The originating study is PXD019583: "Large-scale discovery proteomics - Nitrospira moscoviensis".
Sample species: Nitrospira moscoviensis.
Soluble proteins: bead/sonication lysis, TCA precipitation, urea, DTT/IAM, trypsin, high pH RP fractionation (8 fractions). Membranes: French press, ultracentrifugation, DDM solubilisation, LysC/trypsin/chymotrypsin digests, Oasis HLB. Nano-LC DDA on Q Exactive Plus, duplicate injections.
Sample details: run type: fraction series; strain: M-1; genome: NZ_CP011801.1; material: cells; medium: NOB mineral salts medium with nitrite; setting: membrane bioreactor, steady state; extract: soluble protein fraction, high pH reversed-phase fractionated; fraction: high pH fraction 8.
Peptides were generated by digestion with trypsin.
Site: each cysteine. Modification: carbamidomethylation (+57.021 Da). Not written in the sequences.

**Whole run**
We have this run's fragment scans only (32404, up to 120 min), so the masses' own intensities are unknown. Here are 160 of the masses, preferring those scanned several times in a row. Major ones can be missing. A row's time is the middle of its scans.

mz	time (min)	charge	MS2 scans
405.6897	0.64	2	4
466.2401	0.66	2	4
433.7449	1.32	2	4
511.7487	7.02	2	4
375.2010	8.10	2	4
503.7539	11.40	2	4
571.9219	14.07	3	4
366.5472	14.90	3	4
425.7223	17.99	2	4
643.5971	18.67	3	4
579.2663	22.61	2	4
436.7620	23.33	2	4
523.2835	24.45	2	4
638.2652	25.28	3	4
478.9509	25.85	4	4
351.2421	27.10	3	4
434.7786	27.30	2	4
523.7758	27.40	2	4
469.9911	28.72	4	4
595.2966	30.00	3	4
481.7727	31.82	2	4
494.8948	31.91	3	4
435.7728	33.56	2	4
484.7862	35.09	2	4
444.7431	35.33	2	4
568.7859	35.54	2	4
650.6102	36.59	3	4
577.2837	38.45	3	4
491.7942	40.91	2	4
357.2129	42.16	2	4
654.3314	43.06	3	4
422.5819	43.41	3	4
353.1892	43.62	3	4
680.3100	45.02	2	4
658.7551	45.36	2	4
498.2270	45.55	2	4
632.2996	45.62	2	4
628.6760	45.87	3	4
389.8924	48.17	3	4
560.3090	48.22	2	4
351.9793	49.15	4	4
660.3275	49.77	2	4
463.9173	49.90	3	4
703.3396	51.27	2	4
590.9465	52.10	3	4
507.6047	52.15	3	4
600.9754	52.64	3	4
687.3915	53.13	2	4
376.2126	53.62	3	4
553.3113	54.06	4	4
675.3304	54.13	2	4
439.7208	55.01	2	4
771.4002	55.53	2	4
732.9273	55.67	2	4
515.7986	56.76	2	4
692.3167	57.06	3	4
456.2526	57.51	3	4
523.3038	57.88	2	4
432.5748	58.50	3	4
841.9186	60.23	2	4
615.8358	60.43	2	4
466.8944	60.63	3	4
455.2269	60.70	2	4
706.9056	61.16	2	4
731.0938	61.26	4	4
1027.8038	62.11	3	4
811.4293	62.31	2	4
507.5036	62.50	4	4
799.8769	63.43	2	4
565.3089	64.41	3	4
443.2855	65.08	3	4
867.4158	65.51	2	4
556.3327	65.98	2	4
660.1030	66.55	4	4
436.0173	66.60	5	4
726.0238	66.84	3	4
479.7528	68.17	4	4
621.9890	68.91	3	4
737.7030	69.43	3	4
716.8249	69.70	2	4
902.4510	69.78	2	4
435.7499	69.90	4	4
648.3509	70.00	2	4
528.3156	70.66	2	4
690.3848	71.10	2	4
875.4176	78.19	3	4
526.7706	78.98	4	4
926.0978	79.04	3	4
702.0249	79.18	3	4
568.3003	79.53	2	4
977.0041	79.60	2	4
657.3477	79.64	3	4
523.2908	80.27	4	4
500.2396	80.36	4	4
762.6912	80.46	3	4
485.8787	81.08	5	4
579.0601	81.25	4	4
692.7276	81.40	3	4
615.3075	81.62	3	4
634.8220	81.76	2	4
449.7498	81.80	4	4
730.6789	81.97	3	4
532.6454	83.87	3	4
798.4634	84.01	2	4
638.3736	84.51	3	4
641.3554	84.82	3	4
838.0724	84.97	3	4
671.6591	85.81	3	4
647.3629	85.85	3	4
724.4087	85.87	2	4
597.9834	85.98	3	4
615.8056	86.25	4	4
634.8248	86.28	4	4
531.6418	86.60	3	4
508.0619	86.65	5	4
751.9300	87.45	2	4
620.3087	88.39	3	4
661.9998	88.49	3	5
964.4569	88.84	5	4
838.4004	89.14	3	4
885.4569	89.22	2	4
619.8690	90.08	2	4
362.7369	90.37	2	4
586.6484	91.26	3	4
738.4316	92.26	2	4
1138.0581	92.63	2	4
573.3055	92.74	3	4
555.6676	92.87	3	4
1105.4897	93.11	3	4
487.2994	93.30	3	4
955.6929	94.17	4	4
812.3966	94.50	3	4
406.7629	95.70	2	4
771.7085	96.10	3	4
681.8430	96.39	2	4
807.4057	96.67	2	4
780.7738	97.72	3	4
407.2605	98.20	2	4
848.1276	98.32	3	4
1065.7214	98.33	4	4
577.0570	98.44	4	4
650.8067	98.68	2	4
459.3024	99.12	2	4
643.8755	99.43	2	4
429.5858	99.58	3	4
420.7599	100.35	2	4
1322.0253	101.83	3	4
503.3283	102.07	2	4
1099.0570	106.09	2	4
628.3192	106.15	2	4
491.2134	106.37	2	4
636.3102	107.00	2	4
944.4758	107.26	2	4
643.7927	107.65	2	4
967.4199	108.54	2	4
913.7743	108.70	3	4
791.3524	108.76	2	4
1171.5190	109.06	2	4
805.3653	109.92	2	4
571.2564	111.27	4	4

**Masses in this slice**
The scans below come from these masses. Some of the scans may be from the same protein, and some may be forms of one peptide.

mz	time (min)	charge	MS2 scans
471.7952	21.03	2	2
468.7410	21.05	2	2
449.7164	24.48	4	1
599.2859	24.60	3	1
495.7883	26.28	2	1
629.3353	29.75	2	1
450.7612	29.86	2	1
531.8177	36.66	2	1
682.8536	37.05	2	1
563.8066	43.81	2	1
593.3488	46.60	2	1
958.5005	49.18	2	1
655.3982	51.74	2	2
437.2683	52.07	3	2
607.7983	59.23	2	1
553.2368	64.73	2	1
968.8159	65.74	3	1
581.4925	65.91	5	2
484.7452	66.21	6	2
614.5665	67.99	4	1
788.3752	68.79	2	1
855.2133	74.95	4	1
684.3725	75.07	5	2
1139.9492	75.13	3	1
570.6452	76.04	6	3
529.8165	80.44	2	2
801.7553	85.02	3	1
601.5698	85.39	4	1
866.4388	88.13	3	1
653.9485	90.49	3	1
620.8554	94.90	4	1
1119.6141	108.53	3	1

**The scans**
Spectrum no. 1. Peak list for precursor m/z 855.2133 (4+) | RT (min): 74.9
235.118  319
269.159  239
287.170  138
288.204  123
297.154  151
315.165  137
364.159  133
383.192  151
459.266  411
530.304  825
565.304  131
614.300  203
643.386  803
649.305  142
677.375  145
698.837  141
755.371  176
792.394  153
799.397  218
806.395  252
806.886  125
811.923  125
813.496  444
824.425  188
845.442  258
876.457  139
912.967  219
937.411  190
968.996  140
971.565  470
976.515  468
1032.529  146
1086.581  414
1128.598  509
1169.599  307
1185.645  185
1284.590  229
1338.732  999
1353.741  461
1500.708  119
Peak labels:
530.304	y6
643.386	y7
971.565	y11
1353.741	y15
813.496	y9
1086.581	y12
459.266	y5
235.118	int PH
806.395	b16++
1185.645	y13
297.154	b4-H2O
383.192	int PAVD
677.375	y15++
968.996	b19++
287.170	a4
315.165	b4
364.159	int PHE
Proposed sequence: GGSIPHEVHGLFGGEHVLLKPAVDGTGIIAGGAVR, probability 90%

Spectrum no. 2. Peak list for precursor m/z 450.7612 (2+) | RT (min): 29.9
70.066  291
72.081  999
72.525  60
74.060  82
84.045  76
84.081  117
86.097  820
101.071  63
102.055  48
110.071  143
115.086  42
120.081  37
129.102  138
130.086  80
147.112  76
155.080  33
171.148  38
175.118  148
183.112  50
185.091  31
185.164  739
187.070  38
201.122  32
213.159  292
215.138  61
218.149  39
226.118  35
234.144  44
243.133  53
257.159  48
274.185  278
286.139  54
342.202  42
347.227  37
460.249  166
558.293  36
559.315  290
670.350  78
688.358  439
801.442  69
Peak labels:
72.081	imm(V)
86.097	imm(L/I)
185.164	a2
688.358	y6
213.159	b2
559.315	y5
274.185	y2
460.249	y4
175.118	y1
670.350	y6-H2O
84.045	imm(E-H2O)
801.442	y7
215.138	int LE-CO
286.139	int EVG
243.133	int LE
257.159	y2-NH3
102.055	imm(E)
342.202	b3
187.070	int GE
Proposed sequence: VLEVGEVR, probability 99%

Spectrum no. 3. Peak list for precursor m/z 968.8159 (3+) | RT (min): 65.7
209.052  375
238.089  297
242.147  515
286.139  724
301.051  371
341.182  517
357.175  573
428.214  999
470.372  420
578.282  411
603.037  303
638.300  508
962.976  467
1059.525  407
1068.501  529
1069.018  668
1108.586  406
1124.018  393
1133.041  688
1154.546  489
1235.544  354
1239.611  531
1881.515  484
Peak labels:
428.214	b5
286.139	b3
357.175	b4
1068.501	y17++
341.182	int PDK
242.147	int VAA
638.300	y4
1154.546	y8
1059.525	y17-H2O++
1108.586	b12
1124.018	y19-NH3++
Proposed sequence: ADVAAVLGAPDKIVEANDHEIHHYYR via the M+1 peak, probability 60%; ADVAAVLGAPDKIVEAN[Deamidated]DHEIHHYYR, probability 30%
Either deamidation, or the instrument picked a heavier isotope.

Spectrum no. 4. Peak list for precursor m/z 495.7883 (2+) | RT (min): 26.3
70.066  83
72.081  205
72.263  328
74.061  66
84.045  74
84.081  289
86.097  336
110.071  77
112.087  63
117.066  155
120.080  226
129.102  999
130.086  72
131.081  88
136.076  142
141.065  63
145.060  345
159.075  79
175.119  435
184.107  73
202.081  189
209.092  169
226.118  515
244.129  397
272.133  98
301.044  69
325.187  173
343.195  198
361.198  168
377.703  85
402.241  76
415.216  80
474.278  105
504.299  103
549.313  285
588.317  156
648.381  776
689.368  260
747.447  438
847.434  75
Peak labels:
648.381	y5
226.118	b2-H2O
747.447	y6
175.119	y1
244.129	b2
86.097	imm(L/I)
84.081	imm(K-NH3)
549.313	y4
120.080	imm(F)
72.081	imm(V)
343.195	b3
325.187	b3-H2O
272.133	y2-NH3
402.241	y3
112.087	imm(R-NH3)
Proposed sequence: DKVVFINR, probability 99%

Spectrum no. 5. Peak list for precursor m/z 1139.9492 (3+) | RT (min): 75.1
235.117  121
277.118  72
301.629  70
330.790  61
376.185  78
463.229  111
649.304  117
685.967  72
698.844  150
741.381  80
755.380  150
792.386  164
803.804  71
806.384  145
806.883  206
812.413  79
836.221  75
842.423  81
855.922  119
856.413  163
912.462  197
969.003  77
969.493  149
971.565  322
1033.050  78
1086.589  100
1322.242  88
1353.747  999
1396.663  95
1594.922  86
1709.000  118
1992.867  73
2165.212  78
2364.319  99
The same neutral mass as scan 1, in a different charge state and at about the same time. Recurring here: scan 1's b16++, b19++, y11, y12 and y15.
Peak labels:
1353.747	y15
971.565	y11
806.883	b16++ 13C
912.462	b18++
806.384	b16++
235.117	int PH
855.922	b17++
463.229	int PHEV
1086.589	y12
1594.922	y17
1033.050	b20++
969.003	b19++
Proposed sequence: GGSIPHEVHGLFGGEHVLLKPAVDGTGIIAGGAVR, probability 60%

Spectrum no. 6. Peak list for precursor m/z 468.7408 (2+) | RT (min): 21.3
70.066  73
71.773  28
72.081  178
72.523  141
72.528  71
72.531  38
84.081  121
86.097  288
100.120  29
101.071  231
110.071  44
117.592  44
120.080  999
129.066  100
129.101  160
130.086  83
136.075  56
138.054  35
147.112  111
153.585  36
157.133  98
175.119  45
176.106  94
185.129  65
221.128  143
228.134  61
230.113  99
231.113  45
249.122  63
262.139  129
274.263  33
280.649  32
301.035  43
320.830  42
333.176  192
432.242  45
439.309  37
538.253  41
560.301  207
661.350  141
Peak labels:
120.080	imm(F)
101.071	a2
560.301	y6
333.176	y3
72.081	imm(V)
129.101	y1-H2O
221.128	int FT-CO
661.350	y7
262.139	y2
84.081	imm(K-NH3)
147.112	y1
129.066	b2
230.113	int TGA
130.086	y1-NH3
249.122	int FT
228.134	int GAV
432.242	y4
231.113	int FT-H2O
Proposed sequence: GAFTGAVADK, probability 99%

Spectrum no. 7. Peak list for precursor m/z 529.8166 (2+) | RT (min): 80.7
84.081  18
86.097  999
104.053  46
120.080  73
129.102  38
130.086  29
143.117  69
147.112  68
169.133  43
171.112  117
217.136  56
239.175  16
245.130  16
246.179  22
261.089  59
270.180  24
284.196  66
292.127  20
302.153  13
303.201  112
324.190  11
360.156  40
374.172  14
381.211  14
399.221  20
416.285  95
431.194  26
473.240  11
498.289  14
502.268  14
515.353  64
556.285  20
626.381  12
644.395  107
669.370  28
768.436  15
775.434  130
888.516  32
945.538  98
Peak labels:
86.097	imm(L/I)
775.434	y7
171.112	b2
303.201	y3
644.395	y6
945.538	y9
416.285	y4
143.117	a2
147.112	y1
284.196	b3
515.353	y5
261.089	int ME
217.136	int LM-CO
104.053	imm(M)
360.156	int MEV
129.102	y1-H2O
888.516	y8
130.086	y1-NH3
431.194	int GLME
270.180	int VLG
246.179	y2
399.221	int EVLG
84.081	imm(K-NH3)
245.130	int LM
374.172	int LME
302.153	int GLM
626.381	y6-H2O
473.240	int LMEV
Proposed sequence: LGLMEVLGVK, probability 99%
Likely co-fragmented peptide: SGFVLFFSR [z=2] - b3 292.127, y4 556.285, y5 669.370, y6 768.436

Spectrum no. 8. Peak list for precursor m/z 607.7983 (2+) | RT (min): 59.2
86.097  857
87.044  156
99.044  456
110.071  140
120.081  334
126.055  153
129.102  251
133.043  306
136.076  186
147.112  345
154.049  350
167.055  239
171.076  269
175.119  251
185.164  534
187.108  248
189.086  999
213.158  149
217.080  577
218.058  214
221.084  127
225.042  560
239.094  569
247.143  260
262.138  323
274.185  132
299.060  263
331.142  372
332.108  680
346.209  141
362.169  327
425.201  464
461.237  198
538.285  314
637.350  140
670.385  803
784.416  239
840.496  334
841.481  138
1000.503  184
Peak labels:
189.086	a2
86.097	imm(L/I)
332.108	b3
217.080	b2
185.164	int VI-CO
425.201	y3
147.112	y1
120.081	imm(F)
362.169	int DVF
262.138	y2
538.285	y4
247.143	int VF
129.102	y1-H2O
784.416	y6
461.237	int DVFV
136.076	imm(Y)
213.158	int VI
346.209	int VFV
637.350	y5
Proposed sequence: SEDVFVIYDK, probability 99%

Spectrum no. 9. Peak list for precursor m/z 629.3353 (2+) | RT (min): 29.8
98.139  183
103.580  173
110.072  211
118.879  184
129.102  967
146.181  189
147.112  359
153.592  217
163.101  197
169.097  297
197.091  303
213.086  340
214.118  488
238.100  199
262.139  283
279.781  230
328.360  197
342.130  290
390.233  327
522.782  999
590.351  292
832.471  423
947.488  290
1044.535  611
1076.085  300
Peak labels:
522.782	y9++
129.102	y1-H2O
214.118	b2
832.471	y7
147.112	y1
213.086	int PD
390.233	y3
197.091	b2-NH3
590.351	y5
342.130	int PDE
947.488	y8
262.139	y2
Proposed sequence: VNPDELSLKDK, probability 99%

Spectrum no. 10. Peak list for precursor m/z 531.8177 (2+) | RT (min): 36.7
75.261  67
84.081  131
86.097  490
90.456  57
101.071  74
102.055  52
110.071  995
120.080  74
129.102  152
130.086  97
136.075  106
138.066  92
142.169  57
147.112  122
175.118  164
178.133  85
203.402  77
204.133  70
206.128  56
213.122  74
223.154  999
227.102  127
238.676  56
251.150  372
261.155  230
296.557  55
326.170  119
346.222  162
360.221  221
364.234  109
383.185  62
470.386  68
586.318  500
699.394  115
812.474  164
Peak labels:
223.154	a2
110.071	imm(H)
586.318	y6
86.097	imm(L/I)
251.150	b2
261.155	y3
360.221	y4
812.474	y8
346.222	b3-H2O
129.102	y1-H2O
84.081	imm(K-NH3)
227.102	int PE
147.112	y1
326.170	int PEV
699.394	y7
364.234	b3
130.086	y1-NH3
204.133	y2
102.055	imm(E)
Proposed sequence: HILLPEVGGK, probability 99%

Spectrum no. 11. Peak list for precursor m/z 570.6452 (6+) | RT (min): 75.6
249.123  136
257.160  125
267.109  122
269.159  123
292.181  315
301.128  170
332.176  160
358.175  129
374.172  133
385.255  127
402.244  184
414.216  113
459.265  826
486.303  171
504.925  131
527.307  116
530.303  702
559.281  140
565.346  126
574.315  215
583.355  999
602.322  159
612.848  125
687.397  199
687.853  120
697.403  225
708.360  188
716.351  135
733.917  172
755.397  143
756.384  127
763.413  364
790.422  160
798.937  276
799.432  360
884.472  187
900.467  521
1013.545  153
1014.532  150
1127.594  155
Peak labels:
459.265	y5
530.303	y6
402.244	y4
257.160	y2-NH3
Proposed sequence: GGSIPHEVHGLFGGEHVLLKPAVDGTGIIAGGAVR via the M+1 peak, probability 60%

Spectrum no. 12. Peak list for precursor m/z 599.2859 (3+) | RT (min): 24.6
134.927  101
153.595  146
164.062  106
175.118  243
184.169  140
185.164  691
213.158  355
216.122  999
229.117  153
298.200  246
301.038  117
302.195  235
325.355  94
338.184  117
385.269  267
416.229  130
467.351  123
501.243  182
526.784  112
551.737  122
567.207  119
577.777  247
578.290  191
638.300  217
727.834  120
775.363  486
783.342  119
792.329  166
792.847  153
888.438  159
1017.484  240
Peak labels:
185.164	a2
775.363	y5
213.158	b2
577.777	y8++
175.118	y1
1017.484	y7
638.300	y4
501.243	y3
888.438	y6
229.117	int VE
727.834	y11++
783.342	y12-H2O++
338.184	y2
Proposed sequence: IVEANDHEIHHYYR, probability 99%

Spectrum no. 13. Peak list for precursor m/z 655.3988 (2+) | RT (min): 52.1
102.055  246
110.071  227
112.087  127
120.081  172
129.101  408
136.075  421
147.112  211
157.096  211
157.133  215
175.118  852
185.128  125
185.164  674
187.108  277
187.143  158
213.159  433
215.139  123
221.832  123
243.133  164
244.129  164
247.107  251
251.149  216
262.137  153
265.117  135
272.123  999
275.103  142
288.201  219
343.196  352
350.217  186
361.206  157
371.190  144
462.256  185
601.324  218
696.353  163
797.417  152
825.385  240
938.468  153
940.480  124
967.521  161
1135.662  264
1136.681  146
Peak labels:
175.118	y1
185.164	a2
213.159	b2
1135.662	b11
601.324	y5
967.521	y9-NH3
797.417	y7-NH3
112.087	imm(R-NH3)
Proposed sequence: LVLGIGRPLTDR, probability 90%
Likely co-fragmented peptide: VGDVIEAYTVDK [z=2] - y1 147.112, b2 157.096, b3 272.123, y3 361.206, b4 371.190, y4 462.256, y6 696.353

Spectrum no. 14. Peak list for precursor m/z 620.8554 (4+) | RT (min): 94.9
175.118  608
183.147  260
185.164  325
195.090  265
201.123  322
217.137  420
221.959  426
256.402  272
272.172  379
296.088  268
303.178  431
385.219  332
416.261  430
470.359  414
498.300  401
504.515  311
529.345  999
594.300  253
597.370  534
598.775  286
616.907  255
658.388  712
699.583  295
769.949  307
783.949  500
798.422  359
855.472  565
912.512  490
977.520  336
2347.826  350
Peak labels:
529.345	y4
658.388	y5
175.118	y1
855.472	b16++
597.370	b5
912.512	b8
303.178	y2
416.261	y3
498.300	b4
385.219	b3
201.123	int IS
Proposed sequence: RIDLVISDVRLPGMSGIELLQR, probability 90%

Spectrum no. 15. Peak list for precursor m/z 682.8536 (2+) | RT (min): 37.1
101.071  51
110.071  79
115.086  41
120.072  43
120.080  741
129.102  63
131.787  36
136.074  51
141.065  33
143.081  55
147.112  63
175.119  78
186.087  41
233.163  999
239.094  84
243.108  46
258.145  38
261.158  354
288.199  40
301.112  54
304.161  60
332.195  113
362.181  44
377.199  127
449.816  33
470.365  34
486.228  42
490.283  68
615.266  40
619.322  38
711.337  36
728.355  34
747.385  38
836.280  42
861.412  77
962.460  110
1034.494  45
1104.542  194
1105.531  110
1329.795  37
Peak labels:
233.163	a2
120.080	imm(F)
261.158	b2
1104.542	y10
377.199	y3
332.195	b3
962.460	y8
861.412	y7
490.283	y4
147.112	y1
129.102	y1-H2O
143.081	int AA
101.071	imm(Q)
243.108	int NQ
115.086	int AA-CO
619.322	y5
747.385	y6
258.145	y2-H2O
728.355	b7-H2O
Proposed sequence: FIAATNQELTEK, probability 99%

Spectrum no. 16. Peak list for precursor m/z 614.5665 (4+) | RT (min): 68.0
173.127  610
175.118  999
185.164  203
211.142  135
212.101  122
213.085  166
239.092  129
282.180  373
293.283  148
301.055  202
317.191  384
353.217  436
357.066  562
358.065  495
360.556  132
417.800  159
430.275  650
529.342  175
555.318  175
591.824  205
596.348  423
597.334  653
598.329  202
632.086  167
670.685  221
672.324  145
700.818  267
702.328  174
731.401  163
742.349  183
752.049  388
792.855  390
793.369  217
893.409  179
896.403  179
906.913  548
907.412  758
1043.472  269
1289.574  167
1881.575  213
Peak labels:
175.118	y1
907.412	b15++ 13C
430.275	y4
173.127	a2
906.913	b15++
792.855	b13++
752.049	y19+++
317.191	y3
670.685	y17+++
529.342	y5
Proposed sequence: TVEDELPRREDEDVELVIAAR via the M+1 peak, probability 90%

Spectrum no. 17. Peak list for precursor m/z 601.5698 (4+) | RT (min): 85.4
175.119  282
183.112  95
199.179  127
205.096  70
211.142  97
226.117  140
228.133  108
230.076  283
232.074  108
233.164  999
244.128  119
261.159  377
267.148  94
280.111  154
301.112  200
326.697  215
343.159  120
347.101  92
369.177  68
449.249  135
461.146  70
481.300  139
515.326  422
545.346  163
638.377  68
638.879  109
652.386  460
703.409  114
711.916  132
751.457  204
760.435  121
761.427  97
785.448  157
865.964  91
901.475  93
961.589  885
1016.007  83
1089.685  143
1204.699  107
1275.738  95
Peak labels:
233.164	a2
961.589	y9
652.386	y6
515.326	y5
261.159	b2
230.076	int ND
175.119	y1
326.697	y6++
751.457	y7
301.112	int NDA
545.346	y10++
785.448	y14++
1089.685	y10
481.300	y9++
711.916	y13++
343.159	int IND
244.128	int DK
228.133	int IN
232.074	int AC
1204.699	y11
211.142	int PL
1275.738	y12
347.101	int DAC
461.146	int NDAC
638.377	y12++
Proposed sequence: FLINDACFFADKPLVHGGILR, probability 99%

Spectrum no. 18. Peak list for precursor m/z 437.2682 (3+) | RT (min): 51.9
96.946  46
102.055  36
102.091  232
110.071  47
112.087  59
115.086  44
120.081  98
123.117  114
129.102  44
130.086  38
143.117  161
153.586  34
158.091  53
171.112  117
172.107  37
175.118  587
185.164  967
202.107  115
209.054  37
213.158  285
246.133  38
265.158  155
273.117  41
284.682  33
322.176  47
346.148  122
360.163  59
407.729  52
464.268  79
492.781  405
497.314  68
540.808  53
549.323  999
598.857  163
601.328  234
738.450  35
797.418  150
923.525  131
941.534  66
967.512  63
The same neutral mass as scan 13, at another charge and at about the same time. The peaks in common include that scan's b2, y1 and y5.
Peak labels:
549.323	y10++
185.164	a2
175.118	y1
492.781	y9++
213.158	b2
601.328	y5
598.857	y11++
143.117	int LG-CO
797.418	y7-NH3
171.112	int LG
464.268	y8++
112.087	imm(R-NH3)
158.091	y1-NH3
540.808	y10-NH3++
407.729	y7++
273.117	y2-NH3
Proposed sequence: LVLGIGRPLTDR, probability 99%

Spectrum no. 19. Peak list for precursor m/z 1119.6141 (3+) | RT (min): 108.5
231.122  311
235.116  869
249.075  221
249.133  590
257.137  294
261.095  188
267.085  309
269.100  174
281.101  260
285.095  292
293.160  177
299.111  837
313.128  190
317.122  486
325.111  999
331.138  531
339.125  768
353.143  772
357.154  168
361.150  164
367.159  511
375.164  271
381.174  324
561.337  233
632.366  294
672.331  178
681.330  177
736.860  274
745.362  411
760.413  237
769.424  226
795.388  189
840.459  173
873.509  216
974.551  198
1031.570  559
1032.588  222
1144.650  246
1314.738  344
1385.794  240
Peak labels:
1031.570	y10
1314.738	y13
632.366	y6
1144.650	y11
1385.794	y14
760.413	y7
769.424	b8-NH3
873.509	y8
974.551	y9
840.459	b9-NH3
Proposed sequence: QPPPPGLVASCQEAGVIGVLAGIIGTIQATEALK via the M+1 peak, probability 60%

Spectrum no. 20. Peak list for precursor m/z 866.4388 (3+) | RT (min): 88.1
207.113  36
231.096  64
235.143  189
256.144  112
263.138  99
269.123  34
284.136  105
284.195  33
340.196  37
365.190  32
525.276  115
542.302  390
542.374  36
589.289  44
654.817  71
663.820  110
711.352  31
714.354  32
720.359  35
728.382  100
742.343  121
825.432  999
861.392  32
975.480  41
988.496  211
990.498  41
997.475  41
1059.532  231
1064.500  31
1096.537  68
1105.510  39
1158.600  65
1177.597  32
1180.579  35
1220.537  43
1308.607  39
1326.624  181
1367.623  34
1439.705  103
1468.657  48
Peak labels:
825.432	y7
542.302	y5
1059.532	y9
988.496	y8
235.143	a2
1326.624	b12
742.343	b6
525.276	y5-NH3
256.144	int PW-CO
663.820	b12++
284.136	int PW
1439.705	b13
728.382	y6
263.138	b2
654.817	b12-H2O++
1096.537	b10
1158.600	y10
231.096	int TE
997.475	b9
1308.607	b12-H2O
720.359	b13++
269.123	int PGN
284.195	int LVA
365.190	int NLH
714.354	a6
711.352	y6-NH3
Proposed sequence: YVDNLHPSAVTELVAYPWPGNVR, probability 99%

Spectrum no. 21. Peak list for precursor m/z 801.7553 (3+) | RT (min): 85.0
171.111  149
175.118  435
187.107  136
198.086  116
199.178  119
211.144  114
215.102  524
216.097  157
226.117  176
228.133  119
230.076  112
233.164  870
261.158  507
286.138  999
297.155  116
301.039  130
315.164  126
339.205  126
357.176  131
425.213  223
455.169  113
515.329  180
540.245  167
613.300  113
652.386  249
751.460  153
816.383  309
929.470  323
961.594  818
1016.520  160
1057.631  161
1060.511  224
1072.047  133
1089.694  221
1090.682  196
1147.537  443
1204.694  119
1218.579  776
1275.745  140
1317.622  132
Same neutral mass as scan 17, in a different charge state and at about the same time. Shared peaks include scan 17's y1, y5, y6, y7, y9, y10, y11 and y12.
Peak labels:
233.164	a2
961.594	y9
261.158	b2
175.118	y1
816.383	b7-H2O
652.386	y6
1089.694	y10
515.329	y5
751.460	y7
1275.745	y12
1072.047	y19++
315.164	int ADK
1204.694	y11
228.133	int GGI
455.169	int CFF
Proposed sequence: FLINDACFFADKPLVHGGILR, probability 90%
Likely co-fragmented peptide: VDAVASMLYLDYSR [z=2] - b2 215.102, b3 286.138, y3 425.213, y7 929.470, y8 1060.511, y9 1147.537, y10 1218.579

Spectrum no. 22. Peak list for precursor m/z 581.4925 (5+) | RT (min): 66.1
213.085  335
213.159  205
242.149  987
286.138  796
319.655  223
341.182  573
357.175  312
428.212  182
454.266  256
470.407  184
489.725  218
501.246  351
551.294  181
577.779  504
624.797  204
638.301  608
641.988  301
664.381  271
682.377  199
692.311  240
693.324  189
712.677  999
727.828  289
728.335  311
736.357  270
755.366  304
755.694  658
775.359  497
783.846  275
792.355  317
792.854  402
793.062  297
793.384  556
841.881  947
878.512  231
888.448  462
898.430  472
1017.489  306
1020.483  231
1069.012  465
Against scan 12, the neutral mass is about 1107.59 Da heavier. Recurring here: that scan's y3, y4, y5, y6, y7, y8++ and y11++.
Peak labels:
712.677	y17+++
242.149	int VAA
841.881	y13++
286.138	b3
755.694	y19+++ 13C
638.301	y4
341.182	int PDK
577.779	y8++
775.359	y5
898.430	y14++
888.448	y6
792.854	y12++ 13C
501.246	y3
213.085	int PD
792.355	y12++
357.175	b4
728.335	y11++ 13C
1017.489	y7
755.366	y19+++
641.988	y15+++
793.062	y20+++
727.828	y11++
783.846	y12-NH3++
736.357	y18+++
454.266	int PDKI
692.311	y10++
319.655	y4++
213.159	int VL
682.377	int PDKIVE
428.212	b5
Proposed sequence: ADVAAVLGAPDKIVEANDHEIHHYYR, probability 99%

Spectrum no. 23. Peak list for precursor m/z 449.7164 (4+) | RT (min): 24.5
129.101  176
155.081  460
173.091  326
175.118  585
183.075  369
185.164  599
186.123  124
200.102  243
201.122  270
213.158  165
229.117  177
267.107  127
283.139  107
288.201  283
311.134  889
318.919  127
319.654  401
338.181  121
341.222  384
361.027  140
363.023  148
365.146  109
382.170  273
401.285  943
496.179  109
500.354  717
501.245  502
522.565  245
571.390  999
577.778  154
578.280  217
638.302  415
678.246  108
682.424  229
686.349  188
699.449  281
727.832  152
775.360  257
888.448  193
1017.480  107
Same neutral mass as scan 12, in a different charge state and at about the same time. Shared peaks include scan 12's y2, y3, y4, y5, y6, y7, y8++ and y11++.
Peak labels:
185.164	a2
175.118	y1
501.245	y3
638.302	y4
319.654	y4++
775.360	y5
578.280	y8++ 13C
888.448	y6
213.158	b2
577.778	y8++
727.832	y11++
338.181	y2
496.179	int NDHE
1017.480	y7
Proposed sequence: IVEANDHEIHHYYR, probability 99%

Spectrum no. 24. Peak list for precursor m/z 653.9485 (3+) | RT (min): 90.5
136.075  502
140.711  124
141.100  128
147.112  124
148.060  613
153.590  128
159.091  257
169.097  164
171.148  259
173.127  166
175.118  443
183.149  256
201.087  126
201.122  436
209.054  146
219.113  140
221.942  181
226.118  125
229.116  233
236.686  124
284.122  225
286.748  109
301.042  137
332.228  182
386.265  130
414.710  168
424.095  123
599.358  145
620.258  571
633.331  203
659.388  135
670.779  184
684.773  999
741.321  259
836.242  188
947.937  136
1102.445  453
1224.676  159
Peak labels:
684.773	b11++
148.060	y1
620.258	b10++
136.075	imm(Y)
1102.445	b9
201.122	a2
741.321	b12++
229.116	b2
169.097	int PA
141.100	int PA-CO
201.087	y2-H2O
Proposed sequence: DLDEMHDFVHEIYPAE, probability 90%

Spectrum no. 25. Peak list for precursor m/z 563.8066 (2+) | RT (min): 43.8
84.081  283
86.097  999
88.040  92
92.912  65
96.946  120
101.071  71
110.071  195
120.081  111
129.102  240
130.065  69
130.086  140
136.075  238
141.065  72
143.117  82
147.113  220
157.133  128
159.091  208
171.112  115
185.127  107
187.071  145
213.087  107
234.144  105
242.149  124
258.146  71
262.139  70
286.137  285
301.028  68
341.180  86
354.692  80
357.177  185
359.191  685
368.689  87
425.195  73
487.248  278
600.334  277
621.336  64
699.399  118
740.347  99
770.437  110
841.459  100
Peak labels:
86.097	imm(L/I)
359.191	y3
286.137	b3
84.081	imm(K-NH3)
487.248	y5
600.334	y6
129.102	y1-H2O
147.113	y1
357.177	b4
187.071	b2
130.086	y1-NH3
242.149	int VAA
699.399	y7
171.112	int VA
770.437	y8
213.087	int PD
88.040	imm(D)
341.180	y3-H2O
143.117	int VA-CO
258.146	a3
262.139	y2
Proposed sequence: ADVAAVLGAPDK, probability 99%

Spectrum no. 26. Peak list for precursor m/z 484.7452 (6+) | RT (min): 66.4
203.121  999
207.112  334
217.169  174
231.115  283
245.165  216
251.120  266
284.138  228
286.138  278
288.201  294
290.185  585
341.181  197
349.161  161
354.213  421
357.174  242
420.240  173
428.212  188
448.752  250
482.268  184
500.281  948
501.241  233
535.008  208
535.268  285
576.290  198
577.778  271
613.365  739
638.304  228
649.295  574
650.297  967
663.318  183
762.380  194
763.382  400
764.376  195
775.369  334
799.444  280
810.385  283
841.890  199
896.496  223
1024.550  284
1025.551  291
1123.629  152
The same neutral mass as scan 22, in a different charge state and at about the same time. Recurring here: scan 22's b3, b4, b5, y3, y4, y5, y8++ and y13++.
Peak labels:
775.369	y5
286.138	b3
577.778	y8++
357.174	b4
501.241	y3
638.304	y4
841.890	y13++
428.212	b5
Proposed sequence: ADVAAVLGAPDKIVEANDHEIHHYYR, probability 90%

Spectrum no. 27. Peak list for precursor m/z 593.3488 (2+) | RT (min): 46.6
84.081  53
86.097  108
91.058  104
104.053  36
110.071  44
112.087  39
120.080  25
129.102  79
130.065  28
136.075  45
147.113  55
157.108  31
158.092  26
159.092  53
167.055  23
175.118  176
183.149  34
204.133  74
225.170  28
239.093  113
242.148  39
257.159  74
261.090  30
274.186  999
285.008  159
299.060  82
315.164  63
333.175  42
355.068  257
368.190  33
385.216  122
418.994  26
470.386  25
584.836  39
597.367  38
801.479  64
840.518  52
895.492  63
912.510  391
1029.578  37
Against scan 14, this peptide measures about 1294.71 Da lighter. Recurring here: scan 14's b3, b5, b8 and y1.
Peak labels:
274.186	y2
912.510	b8
175.118	y1
385.216	b3
86.097	imm(L/I)
257.159	y2-NH3
801.479	y7
895.492	b8-NH3
112.087	imm(R-NH3)
584.836	p-NH3++
597.367	b5
368.190	b3-NH3
157.108	y1-H2O
158.092	y1-NH3
Proposed sequence: RIDLVISDVR, probability 99%

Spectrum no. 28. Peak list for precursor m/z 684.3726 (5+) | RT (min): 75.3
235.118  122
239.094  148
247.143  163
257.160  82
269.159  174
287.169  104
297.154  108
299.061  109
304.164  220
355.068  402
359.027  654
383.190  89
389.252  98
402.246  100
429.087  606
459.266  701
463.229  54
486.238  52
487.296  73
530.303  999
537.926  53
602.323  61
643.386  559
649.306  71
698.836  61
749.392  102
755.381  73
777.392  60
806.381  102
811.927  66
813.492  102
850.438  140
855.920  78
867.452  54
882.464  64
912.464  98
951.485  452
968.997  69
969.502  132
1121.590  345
The same neutral mass as scan 1, in a different charge state and at about the same time. Shared peaks include that scan's b16++, b19++, y5, y6, y7 and y9.
Peak labels:
530.303	y6
459.266	y5
643.386	y7
969.502	b19++ 13C
235.118	int PH
297.154	b4-H2O
749.392	a8
806.381	b16++
813.492	y9
402.246	y4
912.464	b18++
383.190	int PAVD
257.160	y2-NH3
855.920	b17++
968.997	b19++
777.392	b8
463.229	int PHEV
537.926	b16+++
486.238	b10++
Proposed sequence: GGSIPHEVHGLFGGEHVLLKPAVDGTGIIAGGAVR, probability 90%

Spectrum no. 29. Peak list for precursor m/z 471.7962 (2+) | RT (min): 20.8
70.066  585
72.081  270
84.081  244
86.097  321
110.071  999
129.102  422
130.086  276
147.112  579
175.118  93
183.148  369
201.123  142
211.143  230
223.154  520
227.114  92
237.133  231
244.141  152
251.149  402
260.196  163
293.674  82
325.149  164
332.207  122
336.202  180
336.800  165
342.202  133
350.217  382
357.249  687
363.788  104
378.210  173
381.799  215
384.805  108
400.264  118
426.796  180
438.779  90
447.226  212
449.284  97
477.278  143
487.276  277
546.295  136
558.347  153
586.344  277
Peak labels:
110.071	imm(H)
357.249	y3
70.066	imm(P)
147.112	y1
223.154	a2
129.102	y1-H2O
251.149	b2
350.217	b3
183.148	int PL-CO
86.097	imm(L/I)
487.276	b4
586.344	b5
130.086	y1-NH3
72.081	imm(V)
84.081	imm(K-NH3)
237.133	int VH
211.143	int PL
336.202	int VHV
260.196	y2
558.347	a5
244.141	b4++
342.202	b6++
332.207	b3-H2O
449.284	int LVHV
293.674	b5++
Proposed sequence: HLVHVPLK, probability 99%

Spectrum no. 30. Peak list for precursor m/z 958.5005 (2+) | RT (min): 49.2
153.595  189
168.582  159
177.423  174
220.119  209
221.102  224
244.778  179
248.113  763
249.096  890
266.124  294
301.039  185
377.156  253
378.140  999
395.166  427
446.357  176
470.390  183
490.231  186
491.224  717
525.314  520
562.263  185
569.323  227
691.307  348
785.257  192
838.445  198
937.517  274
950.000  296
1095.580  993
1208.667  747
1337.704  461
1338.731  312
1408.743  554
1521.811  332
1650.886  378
Peak labels:
378.140	b3-NH3
1095.580	y11
249.096	b2-NH3
248.113	b2-H2O
1208.667	y12
491.224	b4-NH3
1408.743	y14
525.314	y5
1337.704	y13
395.166	b3
1650.886	y16
691.307	b6-NH3
1521.811	y15
950.000	p-NH3++
266.124	b2
937.517	y9
377.156	b3-H2O
838.445	y8
490.231	b4-H2O
562.263	b5-NH3
Proposed sequence: QHELAELGTVANQPGPVR, probability 99%

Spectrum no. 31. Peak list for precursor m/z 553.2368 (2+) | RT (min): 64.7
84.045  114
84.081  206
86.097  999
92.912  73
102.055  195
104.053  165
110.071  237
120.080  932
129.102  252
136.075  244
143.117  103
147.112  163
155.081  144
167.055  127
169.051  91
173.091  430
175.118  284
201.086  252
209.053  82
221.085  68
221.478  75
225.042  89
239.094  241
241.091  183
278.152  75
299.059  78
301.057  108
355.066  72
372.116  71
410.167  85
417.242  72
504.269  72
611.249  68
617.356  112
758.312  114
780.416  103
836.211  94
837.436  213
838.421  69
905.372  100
Peak labels:
120.080	imm(F)
173.091	a2
201.086	b2
129.102	y1-H2O
84.081	imm(K-NH3)
102.055	imm(E)
104.053	imm(M)
147.112	y1
84.045	imm(E-H2O)
758.312	y6
410.167	int FFD
278.152	y2
611.249	y5
Proposed sequence: AEFFDMSMK, probability 99%

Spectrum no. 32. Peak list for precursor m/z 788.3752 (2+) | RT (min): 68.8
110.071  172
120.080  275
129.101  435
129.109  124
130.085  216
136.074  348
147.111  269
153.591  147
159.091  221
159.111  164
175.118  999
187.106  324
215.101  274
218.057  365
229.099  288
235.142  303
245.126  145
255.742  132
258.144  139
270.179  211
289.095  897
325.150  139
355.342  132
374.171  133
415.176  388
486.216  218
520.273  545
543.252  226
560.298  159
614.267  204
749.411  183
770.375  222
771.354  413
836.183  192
Peak labels:
289.095	b3
520.273	y4
129.101	y1-H2O
218.057	b2
136.074	imm(Y)
120.080	imm(F)
147.111	y1
130.085	y1-NH3
749.411	y6
258.144	y2-H2O
374.171	int PFE
Proposed sequence: CGAFDYITKPFEK, probability 90%

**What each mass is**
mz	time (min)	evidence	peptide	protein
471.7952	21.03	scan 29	HLVHVPLK	rpsE
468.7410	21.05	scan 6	GAFTGAVADK	Sigma54 dependent transcriptional regulator (A0A0K2GIZ2)
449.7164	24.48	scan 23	IVEANDHEIHHYYR	Outer membrane protein assembly factor BamE domain-containing protein (A0A0K2G6X8)
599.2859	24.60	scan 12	IVEANDHEIHHYYR	Outer membrane protein assembly factor BamE domain-containing protein (A0A0K2G6X8)
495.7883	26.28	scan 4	DKVVFINR	rpsE
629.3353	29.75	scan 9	VNPDELSLKDK	rpsE
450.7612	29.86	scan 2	VLEVGEVR	Sigma54 dependent transcriptional regulator (A0A0K2GIZ2)
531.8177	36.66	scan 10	HILLPEVGGK	thiF
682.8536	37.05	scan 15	FIAATNQELTEK	Sigma54 dependent transcriptional regulator (A0A0K2GIZ2)
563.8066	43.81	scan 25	ADVAAVLGAPDK	Outer membrane protein assembly factor BamE domain-containing protein (A0A0K2G6X8)
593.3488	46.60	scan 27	RIDLVISDVR	Sigma54 dependent transcriptional regulator (A0A0K2GIZ2)
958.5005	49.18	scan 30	QHELAELGTVANQPGPVR	DUF3209 domain-containing protein (A0A0K2GAP3)
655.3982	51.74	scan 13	LVLGIGRPLTDR	thiF
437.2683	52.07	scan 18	LVLGIGRPLTDR	thiF
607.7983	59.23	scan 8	SEDVFVIYDK	Outer membrane protein assembly factor BamE domain-containing protein (A0A0K2G6X8)
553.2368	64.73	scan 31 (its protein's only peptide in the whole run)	AEFFDMSMK	Fe-S oxidoreductase (A0A0K2GEP5) (rests on one peptide)
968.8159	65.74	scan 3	ADVAAVLGAPDKIVEANDHEIHHYYR via the M+1 peak (uncertain)	Outer membrane protein assembly factor BamE domain-containing protein (A0A0K2G6X8)
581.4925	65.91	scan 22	ADVAAVLGAPDKIVEANDHEIHHYYR	Outer membrane protein assembly factor BamE domain-containing protein (A0A0K2G6X8)
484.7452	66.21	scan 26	ADVAAVLGAPDKIVEANDHEIHHYYR	Outer membrane protein assembly factor BamE domain-containing protein (A0A0K2G6X8)
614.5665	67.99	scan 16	TVEDELPRREDEDVELVIAAR via the M+1 peak	Sigma54 dependent transcriptional regulator (A0A0K2GIZ2)
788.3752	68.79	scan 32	CGAFDYITKPFEK	Sigma54 dependent transcriptional regulator (A0A0K2GIZ2)
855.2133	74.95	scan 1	GGSIPHEVHGLFGGEHVLLKPAVDGTGIIAGGAVR	rpsE
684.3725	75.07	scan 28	GGSIPHEVHGLFGGEHVLLKPAVDGTGIIAGGAVR	rpsE
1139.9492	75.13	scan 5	GGSIPHEVHGLFGGEHVLLKPAVDGTGIIAGGAVR (uncertain)	rpsE, if the peptide is right
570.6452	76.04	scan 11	GGSIPHEVHGLFGGEHVLLKPAVDGTGIIAGGAVR via the M+1 peak (uncertain)	rpsE, if the peptide is right
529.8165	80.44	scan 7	LGLMEVLGVK	DUF3209 domain-containing protein (A0A0K2GAP3)
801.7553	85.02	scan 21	FLINDACFFADKPLVHGGILR	thiF
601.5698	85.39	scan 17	FLINDACFFADKPLVHGGILR	thiF
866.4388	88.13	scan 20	YVDNLHPSAVTELVAYPWPGNVR	Sigma54 dependent transcriptional regulator (A0A0K2GIZ2)
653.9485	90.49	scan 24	DLDEMHDFVHEIYPAE	DUF3209 domain-containing protein (A0A0K2GAP3)
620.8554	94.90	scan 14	RIDLVISDVRLPGMSGIELLQR	Sigma54 dependent transcriptional regulator (A0A0K2GIZ2)
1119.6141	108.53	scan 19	QPPPPGLVASCQEAGVIGVLAGIIGTIQATEALK via the M+1 peak (uncertain)	thiF, if the peptide is right

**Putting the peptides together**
- Scans 1, 4, 9, 28 and 29: 4 peptides of Small ribosomal subunit protein uS5 (rpsE, A0A0K2G9K2). These scans cover residues 3-19 and 69-111 of its 169 residues. Scans 5 and 11 may belong here too.
- Scans 2, 6, 14, 15, 16, 20, 27 and 32: 8 peptides of Sigma54 dependent transcriptional regulator (NITMOv2_4539, A0A0K2GIZ2). These scans cover residues 27-47, 59-80, 108-120, 229-238, 269-276, 290-301 and 350-372 of its 472 residues.
- Scans 3, 8, 12, 22, 23, 25 and 26: 4 peptides of Outer membrane protein assembly factor BamE domain-containing protein (NITMOv2_0246, A0A0K2G6X8). These scans cover residues 47-72 and 90-99 of its 125 residues.
- Scans 7, 24 and 30: 3 peptides of DUF3209 domain-containing protein (NITMOv2_1591, A0A0K2GAP3). These scans cover residues 11-20, 26-43 and 109-124 of its 124 residues.
- Scans 10, 13, 17, 18 and 21: 3 peptides of Molybdopterin-synthase adenylyltransferase (thiF, A0A0K2GCY6). These scans cover residues 14-23, 135-155 and 211-222 of its 273 residues. Scan 19 may belong here too.